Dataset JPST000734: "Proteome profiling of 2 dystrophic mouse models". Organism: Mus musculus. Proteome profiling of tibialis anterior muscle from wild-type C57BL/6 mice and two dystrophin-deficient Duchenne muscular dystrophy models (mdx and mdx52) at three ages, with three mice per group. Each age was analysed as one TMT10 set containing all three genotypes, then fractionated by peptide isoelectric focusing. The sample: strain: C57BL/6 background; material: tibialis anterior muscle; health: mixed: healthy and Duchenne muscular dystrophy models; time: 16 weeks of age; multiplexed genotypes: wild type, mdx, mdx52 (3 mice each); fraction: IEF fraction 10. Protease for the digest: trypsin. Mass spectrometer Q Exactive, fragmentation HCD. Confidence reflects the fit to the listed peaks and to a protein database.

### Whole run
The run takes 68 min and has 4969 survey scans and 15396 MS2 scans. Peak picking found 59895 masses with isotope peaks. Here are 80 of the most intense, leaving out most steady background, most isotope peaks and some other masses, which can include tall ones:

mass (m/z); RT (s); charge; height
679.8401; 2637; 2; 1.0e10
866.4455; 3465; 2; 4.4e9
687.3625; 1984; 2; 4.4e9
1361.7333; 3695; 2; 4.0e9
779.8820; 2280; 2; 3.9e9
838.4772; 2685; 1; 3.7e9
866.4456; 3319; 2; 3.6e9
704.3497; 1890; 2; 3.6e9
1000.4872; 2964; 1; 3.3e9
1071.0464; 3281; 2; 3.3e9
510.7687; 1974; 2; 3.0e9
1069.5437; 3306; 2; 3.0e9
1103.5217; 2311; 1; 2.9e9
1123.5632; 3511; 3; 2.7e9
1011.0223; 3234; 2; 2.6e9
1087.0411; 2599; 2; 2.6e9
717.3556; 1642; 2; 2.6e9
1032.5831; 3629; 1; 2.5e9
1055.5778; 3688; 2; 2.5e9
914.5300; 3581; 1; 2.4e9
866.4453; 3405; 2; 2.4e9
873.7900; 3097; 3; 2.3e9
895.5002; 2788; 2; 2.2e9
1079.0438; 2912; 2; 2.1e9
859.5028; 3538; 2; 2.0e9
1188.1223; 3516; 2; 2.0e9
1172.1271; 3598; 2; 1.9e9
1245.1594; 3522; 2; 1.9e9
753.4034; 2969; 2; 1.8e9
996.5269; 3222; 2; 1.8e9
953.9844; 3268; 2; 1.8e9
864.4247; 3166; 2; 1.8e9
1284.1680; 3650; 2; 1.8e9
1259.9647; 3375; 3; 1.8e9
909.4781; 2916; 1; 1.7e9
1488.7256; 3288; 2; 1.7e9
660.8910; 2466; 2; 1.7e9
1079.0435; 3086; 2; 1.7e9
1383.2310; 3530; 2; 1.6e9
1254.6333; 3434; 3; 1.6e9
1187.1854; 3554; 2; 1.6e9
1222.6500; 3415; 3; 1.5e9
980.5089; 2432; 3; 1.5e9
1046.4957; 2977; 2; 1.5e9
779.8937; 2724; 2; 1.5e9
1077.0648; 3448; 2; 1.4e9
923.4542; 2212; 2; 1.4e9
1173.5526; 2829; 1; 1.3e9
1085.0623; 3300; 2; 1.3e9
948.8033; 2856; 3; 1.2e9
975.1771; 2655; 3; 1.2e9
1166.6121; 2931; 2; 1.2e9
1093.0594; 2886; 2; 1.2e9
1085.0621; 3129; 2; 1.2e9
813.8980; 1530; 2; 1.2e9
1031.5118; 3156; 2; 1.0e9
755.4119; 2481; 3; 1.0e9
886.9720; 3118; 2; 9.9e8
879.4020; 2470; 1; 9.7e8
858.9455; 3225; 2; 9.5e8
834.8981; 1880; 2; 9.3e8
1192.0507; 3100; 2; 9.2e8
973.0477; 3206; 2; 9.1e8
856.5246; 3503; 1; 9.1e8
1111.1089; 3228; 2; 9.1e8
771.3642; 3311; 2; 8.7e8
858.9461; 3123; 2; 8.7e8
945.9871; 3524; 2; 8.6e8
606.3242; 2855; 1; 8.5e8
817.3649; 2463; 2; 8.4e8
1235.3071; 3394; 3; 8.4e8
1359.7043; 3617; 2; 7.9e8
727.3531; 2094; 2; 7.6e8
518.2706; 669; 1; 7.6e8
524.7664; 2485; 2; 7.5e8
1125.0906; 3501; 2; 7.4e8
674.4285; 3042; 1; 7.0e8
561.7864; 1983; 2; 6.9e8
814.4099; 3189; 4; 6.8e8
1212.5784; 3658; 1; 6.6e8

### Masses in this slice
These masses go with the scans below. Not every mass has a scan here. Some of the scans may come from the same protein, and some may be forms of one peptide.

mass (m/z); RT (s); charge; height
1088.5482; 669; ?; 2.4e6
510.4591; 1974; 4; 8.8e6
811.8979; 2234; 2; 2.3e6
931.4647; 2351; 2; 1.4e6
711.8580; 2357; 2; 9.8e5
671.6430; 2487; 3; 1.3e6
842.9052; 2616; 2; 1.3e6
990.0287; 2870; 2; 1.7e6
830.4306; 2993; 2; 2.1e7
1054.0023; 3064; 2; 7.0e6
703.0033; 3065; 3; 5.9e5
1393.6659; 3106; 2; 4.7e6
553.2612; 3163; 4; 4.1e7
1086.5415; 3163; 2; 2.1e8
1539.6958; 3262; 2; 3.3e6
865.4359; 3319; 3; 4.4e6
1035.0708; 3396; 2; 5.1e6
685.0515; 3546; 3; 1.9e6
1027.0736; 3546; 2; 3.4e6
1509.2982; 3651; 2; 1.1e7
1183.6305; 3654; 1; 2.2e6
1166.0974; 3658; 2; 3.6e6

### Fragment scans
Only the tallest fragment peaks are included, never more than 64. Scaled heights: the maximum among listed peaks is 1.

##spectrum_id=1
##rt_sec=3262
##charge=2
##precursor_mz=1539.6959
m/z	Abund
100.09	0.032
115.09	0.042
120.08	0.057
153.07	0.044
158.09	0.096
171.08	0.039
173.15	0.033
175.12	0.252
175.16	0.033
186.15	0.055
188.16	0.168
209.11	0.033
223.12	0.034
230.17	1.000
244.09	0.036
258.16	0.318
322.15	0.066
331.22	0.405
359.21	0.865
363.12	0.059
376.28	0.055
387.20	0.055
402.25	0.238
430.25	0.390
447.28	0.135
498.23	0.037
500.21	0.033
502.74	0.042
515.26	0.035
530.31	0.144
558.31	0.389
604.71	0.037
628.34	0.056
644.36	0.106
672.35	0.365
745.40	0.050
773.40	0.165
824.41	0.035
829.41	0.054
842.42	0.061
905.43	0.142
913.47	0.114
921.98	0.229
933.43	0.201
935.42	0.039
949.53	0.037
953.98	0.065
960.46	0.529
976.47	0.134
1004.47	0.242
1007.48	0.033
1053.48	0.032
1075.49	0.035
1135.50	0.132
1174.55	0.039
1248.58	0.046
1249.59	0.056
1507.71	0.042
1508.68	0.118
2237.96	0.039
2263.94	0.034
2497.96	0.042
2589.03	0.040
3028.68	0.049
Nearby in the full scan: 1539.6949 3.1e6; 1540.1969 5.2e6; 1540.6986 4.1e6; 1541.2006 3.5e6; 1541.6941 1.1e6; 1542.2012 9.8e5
Peak labels:
y1+ +R: 175.12
y2+ +M[+15.9949]: 322.15
b1+ +[+229.1629]-E: 359.21
b2+ +A: 430.25
b3+ +Q: 558.31
b4+ +N: 672.35
b5+ +T: 773.40
b6+ +C[+57.0215]: 933.43
b7+ +A: 1004.47
b8+ +M: 1135.50
b9+ +L: 1248.58
y1-NH3+: 158.09
y2-CH4SO+: 258.16
y3-CH4SO+: 387.20
y4-CH4SO+: 515.26
y5-CH4SO+: 628.34
y7-CH4SO+: 829.41
y8-CH4SO+: 960.46
y9-CH4SO+: 1075.49
y10-CH4SO+: 1174.55
a1+: 331.22
a2+: 402.25
a3+: 530.31
a4+: 644.36
a5+: 745.40
a6+: 905.43
a7+: 976.47
NE internal: 244.09
C[+57.0215]AM internal: 363.12
imm(F): 120.08
intact tag: 230.17
b9+ isotope: 1249.59
ID: [+229.1629]-EAQNTC[+57.0215]AMLTTFNEVDMSNIQEM[+15.9949]R - 0.75; alternatively [+229.1629]-EAQNTC[+57.0215]AMLTTFNEVDM[+15.9949]SNIQEMR - 0.10
Source protein: Dihydrolipoyllysine-residue succinyltransferase component of 2-oxoglutarate dehydrogenase complex, mitochondrial (Dlst, Q9D2G2)

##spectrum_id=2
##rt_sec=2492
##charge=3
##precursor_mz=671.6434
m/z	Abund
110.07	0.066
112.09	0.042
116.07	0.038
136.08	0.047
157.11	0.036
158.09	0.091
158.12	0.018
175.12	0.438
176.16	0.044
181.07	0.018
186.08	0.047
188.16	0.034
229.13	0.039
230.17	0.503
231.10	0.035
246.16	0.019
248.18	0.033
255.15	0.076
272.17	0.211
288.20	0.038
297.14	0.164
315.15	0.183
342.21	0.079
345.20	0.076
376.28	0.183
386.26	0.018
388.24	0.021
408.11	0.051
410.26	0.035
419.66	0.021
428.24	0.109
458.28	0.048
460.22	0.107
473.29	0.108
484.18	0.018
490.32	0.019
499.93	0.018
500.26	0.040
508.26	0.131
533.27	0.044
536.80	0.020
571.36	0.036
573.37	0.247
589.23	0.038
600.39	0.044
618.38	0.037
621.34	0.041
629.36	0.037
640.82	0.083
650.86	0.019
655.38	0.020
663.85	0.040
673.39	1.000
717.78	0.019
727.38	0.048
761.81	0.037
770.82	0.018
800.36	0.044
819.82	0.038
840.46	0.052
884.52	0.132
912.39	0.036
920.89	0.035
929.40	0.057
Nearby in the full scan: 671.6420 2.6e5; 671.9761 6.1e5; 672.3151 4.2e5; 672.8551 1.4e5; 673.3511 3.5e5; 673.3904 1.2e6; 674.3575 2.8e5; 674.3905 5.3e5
Peak labels:
y1+ +K[+229.1629]: 376.28
y2+ +N: 490.32
y4+ +GA: 618.38
b2+ +[+229.1629]-YD: 508.26
b4+ +YE: 800.36
b5+ +E: 929.40
y2-NH3+: 473.29
imm(Y): 136.08
intact tag: 230.17
ID: [+229.1629]-YDYEEVEAEGANK[+229.1629] with a calcium ion in place of two protons (+37.947 Da) (unlocalised) - 0.40
Source protein: Phosphoglucomutase-1 (Pgm1, Q9D0F9), if the peptide is right

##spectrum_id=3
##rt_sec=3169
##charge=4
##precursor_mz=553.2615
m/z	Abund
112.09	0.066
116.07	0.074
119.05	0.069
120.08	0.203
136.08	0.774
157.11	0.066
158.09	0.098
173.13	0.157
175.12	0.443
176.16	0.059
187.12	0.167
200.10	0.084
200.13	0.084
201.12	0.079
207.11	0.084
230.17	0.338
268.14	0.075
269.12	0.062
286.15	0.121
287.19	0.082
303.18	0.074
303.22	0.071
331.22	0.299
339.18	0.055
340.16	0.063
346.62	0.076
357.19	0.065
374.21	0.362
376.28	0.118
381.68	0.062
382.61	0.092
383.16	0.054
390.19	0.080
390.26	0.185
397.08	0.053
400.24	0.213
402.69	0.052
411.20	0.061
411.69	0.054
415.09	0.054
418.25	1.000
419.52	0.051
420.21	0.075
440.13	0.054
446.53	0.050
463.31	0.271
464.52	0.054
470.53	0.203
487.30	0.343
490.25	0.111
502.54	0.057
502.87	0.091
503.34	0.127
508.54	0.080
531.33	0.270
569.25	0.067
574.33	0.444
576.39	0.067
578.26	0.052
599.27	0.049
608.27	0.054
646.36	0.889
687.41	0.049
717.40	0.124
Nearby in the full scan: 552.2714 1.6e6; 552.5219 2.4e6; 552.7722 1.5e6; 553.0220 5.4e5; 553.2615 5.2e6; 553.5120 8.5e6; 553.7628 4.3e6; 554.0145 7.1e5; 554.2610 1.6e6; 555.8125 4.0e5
Peak labels:
y1+ +R: 175.12
y2+ +Q: 303.18
y3+ +A: 374.21
y4+ +L: 487.30
y5+ +S: 574.33
y6+ +I: 687.41
y10++: 608.27
b1+ +[+229.1629]-T: 331.22
b2+ +S: 418.25
b3+ +I: 531.33
b4+ +D: 646.36
b5+ +A: 717.40
y1-H2O+: 157.11
y1-NH3+: 158.09
y2-NH3+: 286.15
y3-NH3+: 357.19
y10-H2O++: 599.27
b2-H2O+: 400.24
a1+: 303.22
a2+: 390.26
a3+: 503.34
SI-CO internal: 173.13
AQ internal: 200.10
SI internal: 201.12
NFD[+37.9469] internal: 415.09
imm(R-NH3): 112.09
imm(F): 120.08
imm(Y): 136.08
intact tag: 230.17
ID: [+229.1629]-TSIDAYDNFDNISLAQR + a calcium ion in place of two protons (+37.947 Da) (site open) - 0.90
Source protein: Clathrin heavy chain 1 (Cltc, Q68FD5)

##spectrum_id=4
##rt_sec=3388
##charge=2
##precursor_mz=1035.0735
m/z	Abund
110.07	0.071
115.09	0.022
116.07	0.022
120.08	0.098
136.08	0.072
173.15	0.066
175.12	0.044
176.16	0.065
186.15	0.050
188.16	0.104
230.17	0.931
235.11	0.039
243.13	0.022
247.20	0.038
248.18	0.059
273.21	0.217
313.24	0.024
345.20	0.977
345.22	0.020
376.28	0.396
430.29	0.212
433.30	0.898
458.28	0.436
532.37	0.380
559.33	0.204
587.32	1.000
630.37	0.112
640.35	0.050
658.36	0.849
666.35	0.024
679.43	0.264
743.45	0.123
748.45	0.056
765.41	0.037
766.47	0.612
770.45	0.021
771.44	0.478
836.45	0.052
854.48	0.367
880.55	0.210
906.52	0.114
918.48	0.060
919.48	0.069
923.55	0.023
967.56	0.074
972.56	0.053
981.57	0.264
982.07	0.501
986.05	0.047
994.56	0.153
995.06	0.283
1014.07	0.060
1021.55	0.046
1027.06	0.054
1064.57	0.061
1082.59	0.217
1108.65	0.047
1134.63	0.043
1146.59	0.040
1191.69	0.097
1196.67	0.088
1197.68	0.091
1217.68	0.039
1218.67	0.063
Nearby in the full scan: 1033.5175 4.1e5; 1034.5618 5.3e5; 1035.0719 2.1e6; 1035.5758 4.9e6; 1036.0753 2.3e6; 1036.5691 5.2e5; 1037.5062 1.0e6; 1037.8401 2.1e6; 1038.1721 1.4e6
Peak labels:
y1+ +K[+229.1629]: 376.28
y2+ +G: 433.30
y3+ +V: 532.37
y4+ +F: 679.43
y5+ +S: 766.47
b1+ +[+229.1629]-D: 345.20
b2+ +L: 458.28
b3+ +E: 587.32
b4+ +A: 658.36
b5+ +L: 771.44
b6+ +M[+15.9949]: 918.48
b8+ +LD: 1146.59
y5-H2O+: 748.45
b4-H2O+: 640.35
b6-CH4SO+: 854.48
b7-CH4SO+: 967.56
b8-CH4SO+: 1082.59
a2+: 430.29
a3+: 559.33
a4+: 630.37
a5+: 743.45
SF internal: 235.11
LE internal: 243.13
imm(F): 120.08
intact tag: 230.17
b6+ isotope: 919.48
ID: [+229.1629]-DLEALM[+15.9949]LDRSFVGK[+229.1629] with an M+1 precursor - 0.90
Source protein: Phosphoglucomutase-1 (Pgm1, Q9D0F9)

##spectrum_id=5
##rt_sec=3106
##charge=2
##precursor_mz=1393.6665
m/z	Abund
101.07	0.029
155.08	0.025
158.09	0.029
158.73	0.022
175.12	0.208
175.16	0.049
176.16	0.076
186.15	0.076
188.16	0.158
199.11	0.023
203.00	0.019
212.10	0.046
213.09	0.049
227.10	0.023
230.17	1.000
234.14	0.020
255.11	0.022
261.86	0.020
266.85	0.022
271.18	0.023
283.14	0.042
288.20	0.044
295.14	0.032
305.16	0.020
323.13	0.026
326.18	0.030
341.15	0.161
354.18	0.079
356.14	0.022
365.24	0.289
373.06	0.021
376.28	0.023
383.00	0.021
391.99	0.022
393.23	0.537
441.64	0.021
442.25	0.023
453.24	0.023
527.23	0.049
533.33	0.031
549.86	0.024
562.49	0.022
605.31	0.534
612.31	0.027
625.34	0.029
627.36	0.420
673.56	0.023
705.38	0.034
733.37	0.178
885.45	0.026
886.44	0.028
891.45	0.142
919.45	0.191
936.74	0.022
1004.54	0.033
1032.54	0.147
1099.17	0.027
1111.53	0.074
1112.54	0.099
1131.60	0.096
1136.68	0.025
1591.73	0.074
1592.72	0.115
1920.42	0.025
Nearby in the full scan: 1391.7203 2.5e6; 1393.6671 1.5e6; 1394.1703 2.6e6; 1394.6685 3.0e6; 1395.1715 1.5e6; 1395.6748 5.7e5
Peak labels:
y1+ +R: 175.12
y7+: 627.36
y9+ +EE: 885.45
y11+ +PE: 1111.53
b1+ +[+229.1629]-Y: 393.23
b3+ +PD: 605.31
b4+ +Q: 733.37
b5+ +W: 919.45
b6+ +I: 1032.54
b7+ +V: 1131.60
y1-NH3+: 158.09
y17-CH4SO+: 1591.73
a1+: 365.24
a4+: 705.38
a5+: 891.45
a6+: 1004.54
PG internal: 155.08
EP-CO internal: 199.11
PGG internal: 212.10
PD internal: 213.09
EP internal: 227.10
PGGA internal: 283.14
PDQ internal: 341.15
PGGAA internal: 354.18
EPE internal: 356.14
PGGAAV internal: 453.24
PDQW internal: 527.23
imm(Q): 101.07
intact tag: 230.17
y9+ isotope: 886.44
y11+ isotope: 1112.54
y17-CH4SO+ isotope: 1592.72
ID: [+229.1629]-YPDQWIVPGGGM[+15.9949]EPEEEPGGAAVR - 0.90
Source protein: Diphosphoinositol polyphosphate phosphohydrolase 2 (Nudt4, Q8R2U6)

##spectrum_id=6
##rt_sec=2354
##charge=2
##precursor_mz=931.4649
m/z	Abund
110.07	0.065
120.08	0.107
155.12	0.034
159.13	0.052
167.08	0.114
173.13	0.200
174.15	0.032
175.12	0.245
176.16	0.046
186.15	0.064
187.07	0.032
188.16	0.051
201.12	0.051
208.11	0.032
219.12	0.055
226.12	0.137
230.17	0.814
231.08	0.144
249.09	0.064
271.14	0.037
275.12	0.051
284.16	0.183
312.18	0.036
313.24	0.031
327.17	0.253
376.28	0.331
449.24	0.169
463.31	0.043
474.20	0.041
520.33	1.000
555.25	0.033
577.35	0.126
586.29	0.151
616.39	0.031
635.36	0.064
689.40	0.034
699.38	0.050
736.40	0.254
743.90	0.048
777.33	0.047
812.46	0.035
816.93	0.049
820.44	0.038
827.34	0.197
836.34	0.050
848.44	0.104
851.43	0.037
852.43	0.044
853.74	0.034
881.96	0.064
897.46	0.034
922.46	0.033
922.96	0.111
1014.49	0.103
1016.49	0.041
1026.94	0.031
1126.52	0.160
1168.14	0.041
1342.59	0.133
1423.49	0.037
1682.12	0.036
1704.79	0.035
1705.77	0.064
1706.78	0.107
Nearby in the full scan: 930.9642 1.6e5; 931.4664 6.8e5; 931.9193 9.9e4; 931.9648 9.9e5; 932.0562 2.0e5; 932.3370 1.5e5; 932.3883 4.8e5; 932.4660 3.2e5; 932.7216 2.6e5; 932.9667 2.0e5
Peak labels:
y1+ +K[+229.1629]: 376.28
y2+ +S: 463.31
y3+ +G: 520.33
y4+ +D: 635.36
y5+ +T: 736.40
y6+ +D: 851.43
y7+ +Y: 1014.49
b4+: 848.44
b6+ +YD: 1126.52
b8+ +TD: 1342.59
b6-NH3++: 555.25
a4+: 820.44
p-H2O++: 922.46
p-NH3++: 922.96
imm(F): 120.08
intact tag: 230.17
ID: [+229.1629]-EFNK[+100.0160]YDTDGSK[+229.1629] - 0.85
Source protein: Actin-related protein 3 (Actr3, Q99JY9)

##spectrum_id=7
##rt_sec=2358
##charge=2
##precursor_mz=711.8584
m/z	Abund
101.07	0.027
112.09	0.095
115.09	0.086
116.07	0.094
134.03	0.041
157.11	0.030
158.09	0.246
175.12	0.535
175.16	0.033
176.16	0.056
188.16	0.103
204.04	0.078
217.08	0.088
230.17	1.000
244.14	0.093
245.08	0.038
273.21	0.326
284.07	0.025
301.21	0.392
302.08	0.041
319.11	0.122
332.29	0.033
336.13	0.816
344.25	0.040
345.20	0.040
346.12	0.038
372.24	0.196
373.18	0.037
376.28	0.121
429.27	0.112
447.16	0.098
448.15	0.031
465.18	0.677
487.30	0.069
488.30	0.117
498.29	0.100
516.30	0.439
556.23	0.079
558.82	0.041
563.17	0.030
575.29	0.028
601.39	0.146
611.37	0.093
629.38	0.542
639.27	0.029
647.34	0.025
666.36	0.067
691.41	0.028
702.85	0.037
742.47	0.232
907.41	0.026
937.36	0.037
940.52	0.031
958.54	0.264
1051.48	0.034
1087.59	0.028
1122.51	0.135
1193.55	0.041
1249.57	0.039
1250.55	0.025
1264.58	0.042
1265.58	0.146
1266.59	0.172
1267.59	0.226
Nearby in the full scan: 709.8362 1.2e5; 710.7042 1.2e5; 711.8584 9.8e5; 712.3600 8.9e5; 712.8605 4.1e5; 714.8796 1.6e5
Peak labels:
y2+ +C[+57.0215]R[+0.9840]: 336.13
y3+ +E: 465.18
y7+: 907.41
y9+ +GS: 1051.48
y10+ +A: 1122.51
b1+ +[+229.1629]-A: 301.21
b2+ +A: 372.24
b3+ +G: 429.27
b4+ +S: 516.30
b5+ +L: 629.38
b6+ +L: 742.47
b8+ +TD: 958.54
b9+ +E: 1087.59
y1-H2O+: 158.09
y2-NH3+: 319.11
y3-H2O+: 447.16
y3-NH3+: 448.15
y4-NH3+: 563.17
b4-H2O+: 498.29
b5-H2O+: 611.37
b8-H2O+: 940.52
a1+: 273.21
a2+: 344.25
a4+: 488.30
a5+: 601.39
p-H2O++: 702.85
TD internal: 217.08
DE internal: 245.08
TDE internal: 346.12
intact tag: 230.17
ID: [+229.1629]-AAGSLLTDEC[+57.0215]R[+0.9840] - 0.85
Source protein: ADP-ribose glycohydrolase MACROD1 (Macrod1, Q922B1)

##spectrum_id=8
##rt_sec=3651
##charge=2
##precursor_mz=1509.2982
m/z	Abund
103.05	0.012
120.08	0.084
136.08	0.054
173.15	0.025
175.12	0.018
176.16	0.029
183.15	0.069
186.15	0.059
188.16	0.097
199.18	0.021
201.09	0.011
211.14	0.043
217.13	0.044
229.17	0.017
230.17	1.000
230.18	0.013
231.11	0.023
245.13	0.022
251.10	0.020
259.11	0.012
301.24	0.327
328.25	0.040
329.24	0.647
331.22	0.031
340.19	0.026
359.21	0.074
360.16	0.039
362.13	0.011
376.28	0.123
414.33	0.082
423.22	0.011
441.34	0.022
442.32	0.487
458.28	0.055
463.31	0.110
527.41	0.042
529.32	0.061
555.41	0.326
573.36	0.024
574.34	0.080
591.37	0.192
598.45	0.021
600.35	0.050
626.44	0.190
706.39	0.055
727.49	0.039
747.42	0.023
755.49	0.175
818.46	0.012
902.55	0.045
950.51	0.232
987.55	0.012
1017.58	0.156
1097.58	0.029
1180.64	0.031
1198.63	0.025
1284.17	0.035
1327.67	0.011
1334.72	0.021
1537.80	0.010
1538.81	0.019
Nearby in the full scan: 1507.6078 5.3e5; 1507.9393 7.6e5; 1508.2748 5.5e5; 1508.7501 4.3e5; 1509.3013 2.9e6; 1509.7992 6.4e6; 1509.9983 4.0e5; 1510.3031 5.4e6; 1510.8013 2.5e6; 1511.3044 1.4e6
Peak labels:
y1+ +K[+229.1629]: 376.28
y2+ +S: 463.31
y3+ +Q: 591.37
y4+ +D: 706.39
y6+ +PF: 950.51
y7+ +F: 1097.58
y8+ +T: 1198.63
y9+ +E: 1327.67
y11+ +PL: 1537.80
b1+ +[+229.1629]-V: 329.24
b2+ +I: 442.32
b3+ +L: 555.41
b4+ +A: 626.44
b5+ +E: 755.49
b6+ +F: 902.55
b7+ +D: 1017.58
b8+ +Y: 1180.64
y3-H2O+: 573.36
y3-NH3+: 574.34
b10-H2O+: 1334.72
a1+: 301.24
a2+: 414.33
a3+: 527.41
a4+: 598.45
a5+: 727.49
PL-CO internal: 183.15
AE internal: 201.09
PL internal: 211.14
FP-CO internal: 217.13
FP internal: 245.13
PLE internal: 340.19
PFD internal: 360.16
imm(F): 120.08
imm(Y): 136.08
intact tag: 230.17
ID: [+229.1629]-VILAEFDYTAQPLETFPFDQSK[+229.1629] - 0.99
Source protein: Sulfide:quinone oxidoreductase, mitochondrial (Sqor, Q9R112)

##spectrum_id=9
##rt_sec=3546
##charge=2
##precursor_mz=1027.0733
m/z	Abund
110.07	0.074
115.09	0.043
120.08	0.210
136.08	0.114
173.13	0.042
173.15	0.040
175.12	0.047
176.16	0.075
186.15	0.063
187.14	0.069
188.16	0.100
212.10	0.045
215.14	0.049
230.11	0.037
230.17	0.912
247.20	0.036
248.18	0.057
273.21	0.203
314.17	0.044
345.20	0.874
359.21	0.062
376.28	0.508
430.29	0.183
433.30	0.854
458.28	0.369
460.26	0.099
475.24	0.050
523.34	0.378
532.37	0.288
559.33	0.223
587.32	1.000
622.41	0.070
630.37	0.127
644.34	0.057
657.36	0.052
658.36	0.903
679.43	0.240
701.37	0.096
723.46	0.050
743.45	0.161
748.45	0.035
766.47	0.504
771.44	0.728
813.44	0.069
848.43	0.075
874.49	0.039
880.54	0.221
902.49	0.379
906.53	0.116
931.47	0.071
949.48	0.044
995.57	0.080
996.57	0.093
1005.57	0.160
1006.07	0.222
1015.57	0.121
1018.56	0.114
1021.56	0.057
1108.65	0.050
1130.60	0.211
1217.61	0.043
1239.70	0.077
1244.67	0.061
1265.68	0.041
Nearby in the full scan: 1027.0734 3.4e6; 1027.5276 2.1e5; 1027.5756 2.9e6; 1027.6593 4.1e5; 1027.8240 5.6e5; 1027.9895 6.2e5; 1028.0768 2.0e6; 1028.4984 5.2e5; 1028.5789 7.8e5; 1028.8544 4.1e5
Peak labels:
y1+ +K[+229.1629]: 376.28
y2+ +G: 433.30
y3+ +V: 532.37
y4+ +F: 679.43
y5+ +S: 766.47
b1+ +[+229.1629]-D: 345.20
b2+ +L: 458.28
b3+ +E: 587.32
b4+ +A: 658.36
b5+ +L: 771.44
b6+ +M: 902.49
b7+ +L: 1015.57
b8+ +D: 1130.60
y5-H2O+: 748.45
a2+: 430.29
a3+: 559.33
a4+: 630.37
a5+: 743.45
a6+: 874.49
LEA internal: 314.17
imm(F): 120.08
intact tag: 230.17
ID: [+229.1629]-DLEALMLDRSFVGK[+229.1629] with an M+1 precursor - 0.90
Source protein: Phosphoglucomutase-1 (Pgm1, Q9D0F9)

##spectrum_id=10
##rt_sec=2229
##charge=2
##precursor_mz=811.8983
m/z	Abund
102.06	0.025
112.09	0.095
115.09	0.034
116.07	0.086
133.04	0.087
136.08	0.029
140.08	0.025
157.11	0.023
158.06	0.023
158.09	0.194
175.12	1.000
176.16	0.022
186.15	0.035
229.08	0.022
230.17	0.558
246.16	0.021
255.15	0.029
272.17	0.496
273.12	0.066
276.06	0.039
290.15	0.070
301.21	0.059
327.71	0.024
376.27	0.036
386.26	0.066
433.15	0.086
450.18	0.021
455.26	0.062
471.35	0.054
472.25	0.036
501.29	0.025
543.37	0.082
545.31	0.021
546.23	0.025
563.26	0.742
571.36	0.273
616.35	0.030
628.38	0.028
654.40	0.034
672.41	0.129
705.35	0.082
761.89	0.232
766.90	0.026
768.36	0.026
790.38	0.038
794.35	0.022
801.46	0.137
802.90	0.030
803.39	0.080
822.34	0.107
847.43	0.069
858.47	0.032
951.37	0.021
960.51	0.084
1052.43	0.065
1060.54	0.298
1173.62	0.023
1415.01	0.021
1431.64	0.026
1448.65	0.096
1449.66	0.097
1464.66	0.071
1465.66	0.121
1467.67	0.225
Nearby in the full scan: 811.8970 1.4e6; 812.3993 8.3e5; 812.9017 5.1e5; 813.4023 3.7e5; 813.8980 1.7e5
Peak labels:
y1+ +R: 175.12
y2+ +D: 290.15
y3+ +C[+57.0215]: 450.18
y4+ +L: 563.26
y7+ +GSD: 822.34
y8+ +E: 951.37
y9+ +T: 1052.43
b2+ +[+229.1629]-LK[+100.0160]: 571.36
b3+ +T: 672.41
b4+ +E: 801.46
b5+ +G: 858.47
b7+ +SD: 1060.54
b8+ +L: 1173.62
y1-H2O+: 157.11
y1-NH3+: 158.09
y2-NH3+: 273.12
y3-NH3+: 433.15
y4-NH3+: 546.23
b3-H2O+: 654.40
b10-NH3+: 1431.64
a2+: 543.37
p-H2O++: 802.90
p-NH3++: 803.39
C[+57.0215]D internal: 276.06
imm(E): 102.06
imm(R-NH3): 112.09
imm(C(cam)): 133.04
intact tag: 230.17
ID: [+229.1629]-LK[+100.0160]TEGSDLC[+57.0215]DR - 0.90
Source protein: Dolichyl-diphosphooligosaccharide--protein glycosyltransferase subunit 1 (Rpn1, Q91YQ5)

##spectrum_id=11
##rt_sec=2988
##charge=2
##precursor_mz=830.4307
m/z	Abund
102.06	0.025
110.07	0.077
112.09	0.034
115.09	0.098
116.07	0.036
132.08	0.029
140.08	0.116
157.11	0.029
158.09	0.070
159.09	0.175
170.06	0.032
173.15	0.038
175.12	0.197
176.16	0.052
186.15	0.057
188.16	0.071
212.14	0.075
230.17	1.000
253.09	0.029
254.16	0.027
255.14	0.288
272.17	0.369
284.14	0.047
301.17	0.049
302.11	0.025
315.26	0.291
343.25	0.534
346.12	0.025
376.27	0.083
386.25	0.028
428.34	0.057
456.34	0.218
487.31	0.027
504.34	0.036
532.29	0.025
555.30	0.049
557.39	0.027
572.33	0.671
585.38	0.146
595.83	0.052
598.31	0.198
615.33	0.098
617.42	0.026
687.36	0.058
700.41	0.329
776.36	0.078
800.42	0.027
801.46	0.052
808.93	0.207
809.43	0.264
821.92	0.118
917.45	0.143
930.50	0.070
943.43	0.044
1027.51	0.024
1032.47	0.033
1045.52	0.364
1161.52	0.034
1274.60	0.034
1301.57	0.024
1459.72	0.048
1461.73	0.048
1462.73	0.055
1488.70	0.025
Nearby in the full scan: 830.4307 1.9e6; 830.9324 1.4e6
Peak labels:
y1+ +R: 175.12
y2+ +P: 272.17
y4+ +WR[+0.9840]: 615.33
b1+ +[+229.1629]-L: 343.25
b2+ +I: 456.34
b3+ +E: 585.38
b4+ +D: 700.41
b5+ +T: 801.46
b6+ +E: 930.50
b7+ +D: 1045.52
y1-H2O+: 157.11
y1-NH3+: 158.09
y2-H2O+: 254.16
y2-NH3+: 255.14
y4-NH3+: 598.31
y7-NH3+: 943.43
b7-H2O+: 1027.51
a1+: 315.26
a2+: 428.34
a3+: 557.39
p-NH3++: 821.92
DW internal: 302.11
EDT internal: 346.12
imm(E): 102.06
imm(R-NH3): 112.09
imm(W): 159.09
intact tag: 230.17
ID: [+229.1629]-LIEDTEDWR[+0.9840]PR - 0.85
Source protein: PDZ and LIM domain protein 5 (Pdlim5, Q8CI51)

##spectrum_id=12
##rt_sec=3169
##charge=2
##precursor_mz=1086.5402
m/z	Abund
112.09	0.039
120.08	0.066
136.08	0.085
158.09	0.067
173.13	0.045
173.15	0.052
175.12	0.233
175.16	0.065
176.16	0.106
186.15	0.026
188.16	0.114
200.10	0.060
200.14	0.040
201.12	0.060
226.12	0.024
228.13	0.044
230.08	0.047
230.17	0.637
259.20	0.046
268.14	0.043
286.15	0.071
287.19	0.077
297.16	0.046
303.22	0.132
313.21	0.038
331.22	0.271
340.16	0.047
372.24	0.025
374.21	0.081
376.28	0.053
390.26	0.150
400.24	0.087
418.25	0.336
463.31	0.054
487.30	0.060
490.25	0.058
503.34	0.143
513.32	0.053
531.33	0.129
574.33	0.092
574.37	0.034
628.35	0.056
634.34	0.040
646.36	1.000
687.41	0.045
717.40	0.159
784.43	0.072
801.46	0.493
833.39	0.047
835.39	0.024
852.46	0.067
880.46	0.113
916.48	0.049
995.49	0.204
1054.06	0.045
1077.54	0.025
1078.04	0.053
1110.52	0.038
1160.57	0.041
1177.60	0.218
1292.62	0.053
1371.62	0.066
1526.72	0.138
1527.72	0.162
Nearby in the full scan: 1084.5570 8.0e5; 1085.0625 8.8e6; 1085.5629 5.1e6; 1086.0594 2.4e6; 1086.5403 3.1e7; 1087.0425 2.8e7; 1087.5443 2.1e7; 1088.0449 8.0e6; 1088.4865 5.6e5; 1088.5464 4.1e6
Compared with scan 3, the neutral mass is about 37.95 Da lighter. Shared peaks include that scan's b3+, b4+, b5+, y1+, y3+, y4+, y5+ and y6+.
Peak labels:
y1+ +R: 175.12
y3+ +AQ: 374.21
y4+ +L: 487.30
y5+ +S: 574.33
y6+ +I: 687.41
y7+ +N: 801.46
y8+ +D: 916.48
y10+ +NF: 1177.60
y11+ +D: 1292.62
y13+ +AY: 1526.72
b1+ +[+229.1629]-T: 331.22
b2+ +S: 418.25
b3+ +I: 531.33
b4+ +D: 646.36
b5+ +A: 717.40
b6+ +Y: 880.46
b7+ +D: 995.49
b10+ +NFD: 1371.62
y1-NH3+: 158.09
y2-NH3+: 286.15
y7-NH3+: 784.43
y10-NH3+: 1160.57
b2-H2O+: 400.24
b3-H2O+: 513.32
b4-H2O+: 628.35
a1+: 303.22
a2+: 390.26
a3+: 503.34
a6+: 852.46
p-H2O++: 1077.54
p-NH3++: 1078.04
SI-CO internal: 173.13
AQ internal: 200.10
NI-CO internal: 200.14
SI internal: 201.12
NI internal: 228.13
DN internal: 230.08
imm(R-NH3): 112.09
imm(F): 120.08
imm(Y): 136.08
intact tag: 230.17
y13+ isotope: 1527.72
ID: [+229.1629]-TSIDAYDNFDNISLAQR - 0.99
Source protein: Clathrin heavy chain 1 (Cltc, Q68FD5)

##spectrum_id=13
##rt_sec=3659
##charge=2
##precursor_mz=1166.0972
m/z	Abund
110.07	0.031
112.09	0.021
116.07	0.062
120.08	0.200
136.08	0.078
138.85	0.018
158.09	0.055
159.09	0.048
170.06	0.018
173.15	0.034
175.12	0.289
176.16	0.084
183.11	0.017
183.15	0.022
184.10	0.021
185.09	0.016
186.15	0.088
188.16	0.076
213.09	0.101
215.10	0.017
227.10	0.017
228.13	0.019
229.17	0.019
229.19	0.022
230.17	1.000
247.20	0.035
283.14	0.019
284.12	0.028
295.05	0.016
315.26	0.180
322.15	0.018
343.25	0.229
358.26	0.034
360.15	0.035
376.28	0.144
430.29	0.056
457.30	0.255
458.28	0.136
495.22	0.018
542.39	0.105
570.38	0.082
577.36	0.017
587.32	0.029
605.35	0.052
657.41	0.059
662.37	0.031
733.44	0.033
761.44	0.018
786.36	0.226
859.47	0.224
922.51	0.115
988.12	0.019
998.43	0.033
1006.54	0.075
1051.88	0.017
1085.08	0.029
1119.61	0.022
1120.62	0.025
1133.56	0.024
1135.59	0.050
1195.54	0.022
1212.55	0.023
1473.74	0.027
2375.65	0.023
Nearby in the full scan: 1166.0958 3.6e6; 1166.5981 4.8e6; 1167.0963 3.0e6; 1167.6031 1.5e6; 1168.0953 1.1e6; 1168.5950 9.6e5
Peak labels:
y1+ +R: 175.12
y5+: 786.36
y7+ +PD: 998.43
b1+ +[+229.1629]-I: 343.25
b2+ +N: 457.30
b3+ +L: 570.38
b4+ +S: 657.41
b6+ +SD: 859.47
b7+ +F: 1006.54
b8+ +L: 1119.61
y1-NH3+: 158.09
y9-NH3+: 1195.54
a1+: 315.26
a3+: 542.39
PD-CO internal: 185.09
PD internal: 213.09
NL internal: 228.13
PDF internal: 360.15
imm(R-NH3): 112.09
imm(F): 120.08
imm(Y): 136.08
imm(W): 159.09
intact tag: 230.17
b8+ isotope: 1120.62
ID: [+229.1629]-INLSSDFLITPDFYWDR - 0.99
Source protein: Required for meiotic nuclear division protein 1 homolog (Rmnd1, Q8CI78)

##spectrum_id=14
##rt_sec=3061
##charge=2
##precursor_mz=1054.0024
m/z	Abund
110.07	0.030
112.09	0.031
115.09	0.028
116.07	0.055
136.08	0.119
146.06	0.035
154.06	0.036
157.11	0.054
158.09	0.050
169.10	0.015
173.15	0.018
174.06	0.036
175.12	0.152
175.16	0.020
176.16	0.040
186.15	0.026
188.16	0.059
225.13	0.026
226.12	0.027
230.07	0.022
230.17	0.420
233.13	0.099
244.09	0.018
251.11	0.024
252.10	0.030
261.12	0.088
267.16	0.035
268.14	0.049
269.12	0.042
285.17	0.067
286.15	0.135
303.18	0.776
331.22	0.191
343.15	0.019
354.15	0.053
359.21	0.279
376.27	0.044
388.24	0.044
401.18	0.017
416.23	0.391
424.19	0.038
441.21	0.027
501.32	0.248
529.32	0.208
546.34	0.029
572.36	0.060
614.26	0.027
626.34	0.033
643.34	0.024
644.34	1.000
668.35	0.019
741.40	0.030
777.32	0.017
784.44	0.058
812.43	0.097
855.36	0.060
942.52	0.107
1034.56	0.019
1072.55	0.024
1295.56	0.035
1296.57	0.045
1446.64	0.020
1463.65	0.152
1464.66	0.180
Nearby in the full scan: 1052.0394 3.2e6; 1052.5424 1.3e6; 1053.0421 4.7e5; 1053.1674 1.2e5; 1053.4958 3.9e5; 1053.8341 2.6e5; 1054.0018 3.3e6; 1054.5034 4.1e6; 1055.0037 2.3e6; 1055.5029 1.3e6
Peak labels:
y1+ +R: 175.12
y2+ +Q: 303.18
y9+: 1295.56
y11+ +PA: 1463.65
b1+ +[+229.1629]-E: 359.21
b2+ +G: 416.23
b3+ +I: 529.32
b4+ +D: 644.34
b5+ +P: 741.40
b6+ +A: 812.43
b8+ +PY: 1072.55
y1-H2O+: 157.11
y1-NH3+: 158.09
y2-H2O+: 285.17
y2-NH3+: 286.15
y3-NH3+: 401.18
y6-NH3+: 855.36
y11-NH3+: 1446.64
b4-H2O+: 626.34
a1+: 331.22
a2+: 388.24
a3+: 501.32
a6+: 784.44
PA internal: 169.10
PY-CO internal: 233.13
DQ internal: 244.09
PY internal: 261.12
YW[+3.9949] internal: 354.15
PYY internal: 424.19
PYYW[+3.9949] internal: 614.26
PYYW[+3.9949]Y internal: 777.32
imm(R-NH3): 112.09
imm(Y): 136.08
intact tag: 230.17
y9+ isotope: 1296.57
y11+ isotope: 1464.66
ID: [+229.1629]-EGIDPAPYYW[+3.9949]YTDQR - 0.85
Source protein: Asparagine--tRNA ligase, cytoplasmic (Nars1, Q8BP47)

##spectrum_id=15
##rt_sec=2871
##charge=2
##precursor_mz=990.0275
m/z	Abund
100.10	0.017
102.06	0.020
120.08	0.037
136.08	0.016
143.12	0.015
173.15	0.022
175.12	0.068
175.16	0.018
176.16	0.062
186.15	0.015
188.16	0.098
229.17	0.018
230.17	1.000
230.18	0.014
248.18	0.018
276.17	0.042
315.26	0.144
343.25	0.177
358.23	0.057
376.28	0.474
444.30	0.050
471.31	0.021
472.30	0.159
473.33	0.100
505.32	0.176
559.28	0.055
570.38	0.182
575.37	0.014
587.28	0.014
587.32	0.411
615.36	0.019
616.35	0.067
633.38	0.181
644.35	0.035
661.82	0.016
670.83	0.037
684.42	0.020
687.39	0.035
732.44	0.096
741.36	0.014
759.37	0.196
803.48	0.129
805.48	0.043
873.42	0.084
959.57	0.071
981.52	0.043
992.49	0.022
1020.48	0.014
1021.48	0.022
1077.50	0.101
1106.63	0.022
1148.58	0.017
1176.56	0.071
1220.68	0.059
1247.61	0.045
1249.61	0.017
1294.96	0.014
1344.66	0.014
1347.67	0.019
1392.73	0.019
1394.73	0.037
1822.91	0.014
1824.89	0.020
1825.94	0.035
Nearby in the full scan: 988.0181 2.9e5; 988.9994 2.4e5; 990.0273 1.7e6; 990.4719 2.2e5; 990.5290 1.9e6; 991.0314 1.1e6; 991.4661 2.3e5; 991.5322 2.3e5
Peak labels:
y1+ +K[+229.1629]: 376.28
y2+ +E: 505.32
y3+ +Q: 633.38
y4+ +V: 732.44
y5+ +A: 803.48
y7+ +GV: 959.57
y8+ +F: 1106.63
y9+ +N: 1220.68
y11+ +GN[+0.9840]: 1392.73
b1+ +[+229.1629]-I: 343.25
b2+ +E: 472.30
b3+ +D: 587.32
b4+ +G: 644.35
b5+ +N[+0.9840]: 759.37
b6+ +N: 873.42
b7+ +F: 1020.48
b8+ +G: 1077.50
b9+ +V: 1176.56
b10+ +A: 1247.61
y3-H2O+: 615.36
y3-NH3+: 616.35
b5-H2O+: 741.36
a1+: 315.26
a2+: 444.30
a7+: 992.49
a9+: 1148.58
p-NH3++: 981.52
imm(E): 102.06
imm(F): 120.08
intact tag: 230.17
ID: [+229.1629]-IEDGN[+0.9840]NFGVAVQEK[+229.1629] - 0.99
Source protein: Proteasome activator complex subunit 1 (Psme1, P97371)

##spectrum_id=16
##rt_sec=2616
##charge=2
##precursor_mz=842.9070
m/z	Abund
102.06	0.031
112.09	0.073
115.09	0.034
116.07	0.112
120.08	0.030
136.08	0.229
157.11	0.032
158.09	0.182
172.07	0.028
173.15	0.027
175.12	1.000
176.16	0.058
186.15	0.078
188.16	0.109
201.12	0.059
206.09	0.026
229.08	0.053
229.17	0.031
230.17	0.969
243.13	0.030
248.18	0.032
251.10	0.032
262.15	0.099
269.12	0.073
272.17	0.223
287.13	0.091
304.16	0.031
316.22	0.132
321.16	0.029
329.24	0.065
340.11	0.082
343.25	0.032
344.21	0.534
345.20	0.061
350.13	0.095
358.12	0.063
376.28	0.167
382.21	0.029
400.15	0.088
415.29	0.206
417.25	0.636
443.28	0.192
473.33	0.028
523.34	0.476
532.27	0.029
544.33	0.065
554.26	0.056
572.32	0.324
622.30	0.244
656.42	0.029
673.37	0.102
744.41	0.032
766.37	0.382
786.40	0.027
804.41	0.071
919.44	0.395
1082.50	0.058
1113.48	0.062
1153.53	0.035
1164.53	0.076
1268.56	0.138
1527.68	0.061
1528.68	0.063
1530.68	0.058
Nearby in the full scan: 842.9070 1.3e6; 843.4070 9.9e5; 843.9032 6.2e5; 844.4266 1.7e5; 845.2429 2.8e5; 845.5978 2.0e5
Peak labels:
y1+ +R: 175.12
y2+ +E: 304.16
y3+ +I: 417.25
y4+ +D: 532.27
y6+ +YA: 766.37
y9+ +TMN[+0.9840]: 1113.48
b1+ +[+229.1629]-N: 344.21
b2+ +V: 443.28
b3+ +E: 572.32
b4+ +T: 673.37
b5+ +M: 804.41
b6+ +N[+0.9840]: 919.44
b7+ +Y: 1082.50
b8+ +A: 1153.53
b9+ +D: 1268.56
y1-H2O+: 157.11
y1-NH3+: 158.09
y2-NH3+: 287.13
b5-H2O+: 786.40
a1+: 316.22
a2+: 415.29
a3+: 544.33
IE internal: 243.13
N[+0.9840]YA internal: 350.13
imm(E): 102.06
imm(R-NH3): 112.09
imm(Y): 136.08
intact tag: 230.17
ID: [+229.1629]-NVETMN[+0.9840]YADIER - 0.99
Source protein: Dihydrolipoyllysine-residue succinyltransferase component of 2-oxoglutarate dehydrogenase complex, mitochondrial (Dlst, Q9D2G2)

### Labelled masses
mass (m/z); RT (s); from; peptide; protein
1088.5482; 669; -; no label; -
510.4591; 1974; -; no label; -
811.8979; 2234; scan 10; [+229.1629]-LK[+100.0160]TEGSDLC[+57.0215]DR; Rpn1
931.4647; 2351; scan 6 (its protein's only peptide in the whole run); [+229.1629]-EFNK[+100.0160]YDTDGSK[+229.1629]; Actr3 (rests on one peptide)
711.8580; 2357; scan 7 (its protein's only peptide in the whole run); [+229.1629]-AAGSLLTDEC[+57.0215]R[+0.9840]; Macrod1 (rests on one peptide)
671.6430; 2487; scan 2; [+229.1629]-YDYEEVEAEGANK[+229.1629] and a calcium ion in place of two protons (+37.947 Da), position not fixed by the fragments (only a guess); Pgm1, if the peptide is right
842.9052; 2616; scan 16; [+229.1629]-NVETMN[+0.9840]YADIER; Dlst
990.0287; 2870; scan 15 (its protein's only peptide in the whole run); [+229.1629]-IEDGN[+0.9840]NFGVAVQEK[+229.1629]; Psme1 (rests on one peptide)
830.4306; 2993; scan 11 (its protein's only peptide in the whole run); [+229.1629]-LIEDTEDWR[+0.9840]PR; Pdlim5 (rests on one peptide)
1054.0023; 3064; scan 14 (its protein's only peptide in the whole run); [+229.1629]-EGIDPAPYYW[+3.9949]YTDQR; Nars1 (rests on one peptide)
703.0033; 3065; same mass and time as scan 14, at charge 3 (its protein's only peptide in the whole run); [+229.1629]-EGIDPAPYYW[+3.9949]YTDQR; Nars1 (rests on one peptide)
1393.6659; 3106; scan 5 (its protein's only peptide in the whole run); [+229.1629]-YPDQWIVPGGGM[+15.9949]EPEEEPGGAAVR; Nudt4 (rests on one peptide)
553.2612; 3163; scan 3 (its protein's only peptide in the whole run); [+229.1629]-TSIDAYDNFDNISLAQR plus a calcium ion in place of two protons (+37.947 Da), site not determined; Cltc (rests on one peptide)
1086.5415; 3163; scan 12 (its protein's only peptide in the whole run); [+229.1629]-TSIDAYDNFDNISLAQR; Cltc (rests on one peptide)
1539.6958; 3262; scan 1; [+229.1629]-EAQNTC[+57.0215]AMLTTFNEVDMSNIQEM[+15.9949]R (site uncertain); Dlst
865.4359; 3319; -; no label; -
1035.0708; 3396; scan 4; [+229.1629]-DLEALM[+15.9949]LDRSFVGK[+229.1629] with an M+1 precursor; Pgm1
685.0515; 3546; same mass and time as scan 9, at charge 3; [+229.1629]-DLEALMLDRSFVGK[+229.1629] with an M+1 precursor; Pgm1
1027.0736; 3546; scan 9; [+229.1629]-DLEALMLDRSFVGK[+229.1629] with an M+1 precursor; Pgm1
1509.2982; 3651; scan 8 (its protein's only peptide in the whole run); [+229.1629]-VILAEFDYTAQPLETFPFDQSK[+229.1629]; Sqor (rests on one peptide)
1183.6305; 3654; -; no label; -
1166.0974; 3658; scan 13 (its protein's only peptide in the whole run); [+229.1629]-INLSSDFLITPDFYWDR; Rmnd1 (rests on one peptide)

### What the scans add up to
- Scans 1 and 16: 2 peptides of Dihydrolipoyllysine-residue succinyltransferase component of 2-oxoglutarate dehydrogenase complex, mitochondrial (Dlst, Q9D2G2). These scans cover residues 241-264 and 335-346 of its 454 residues.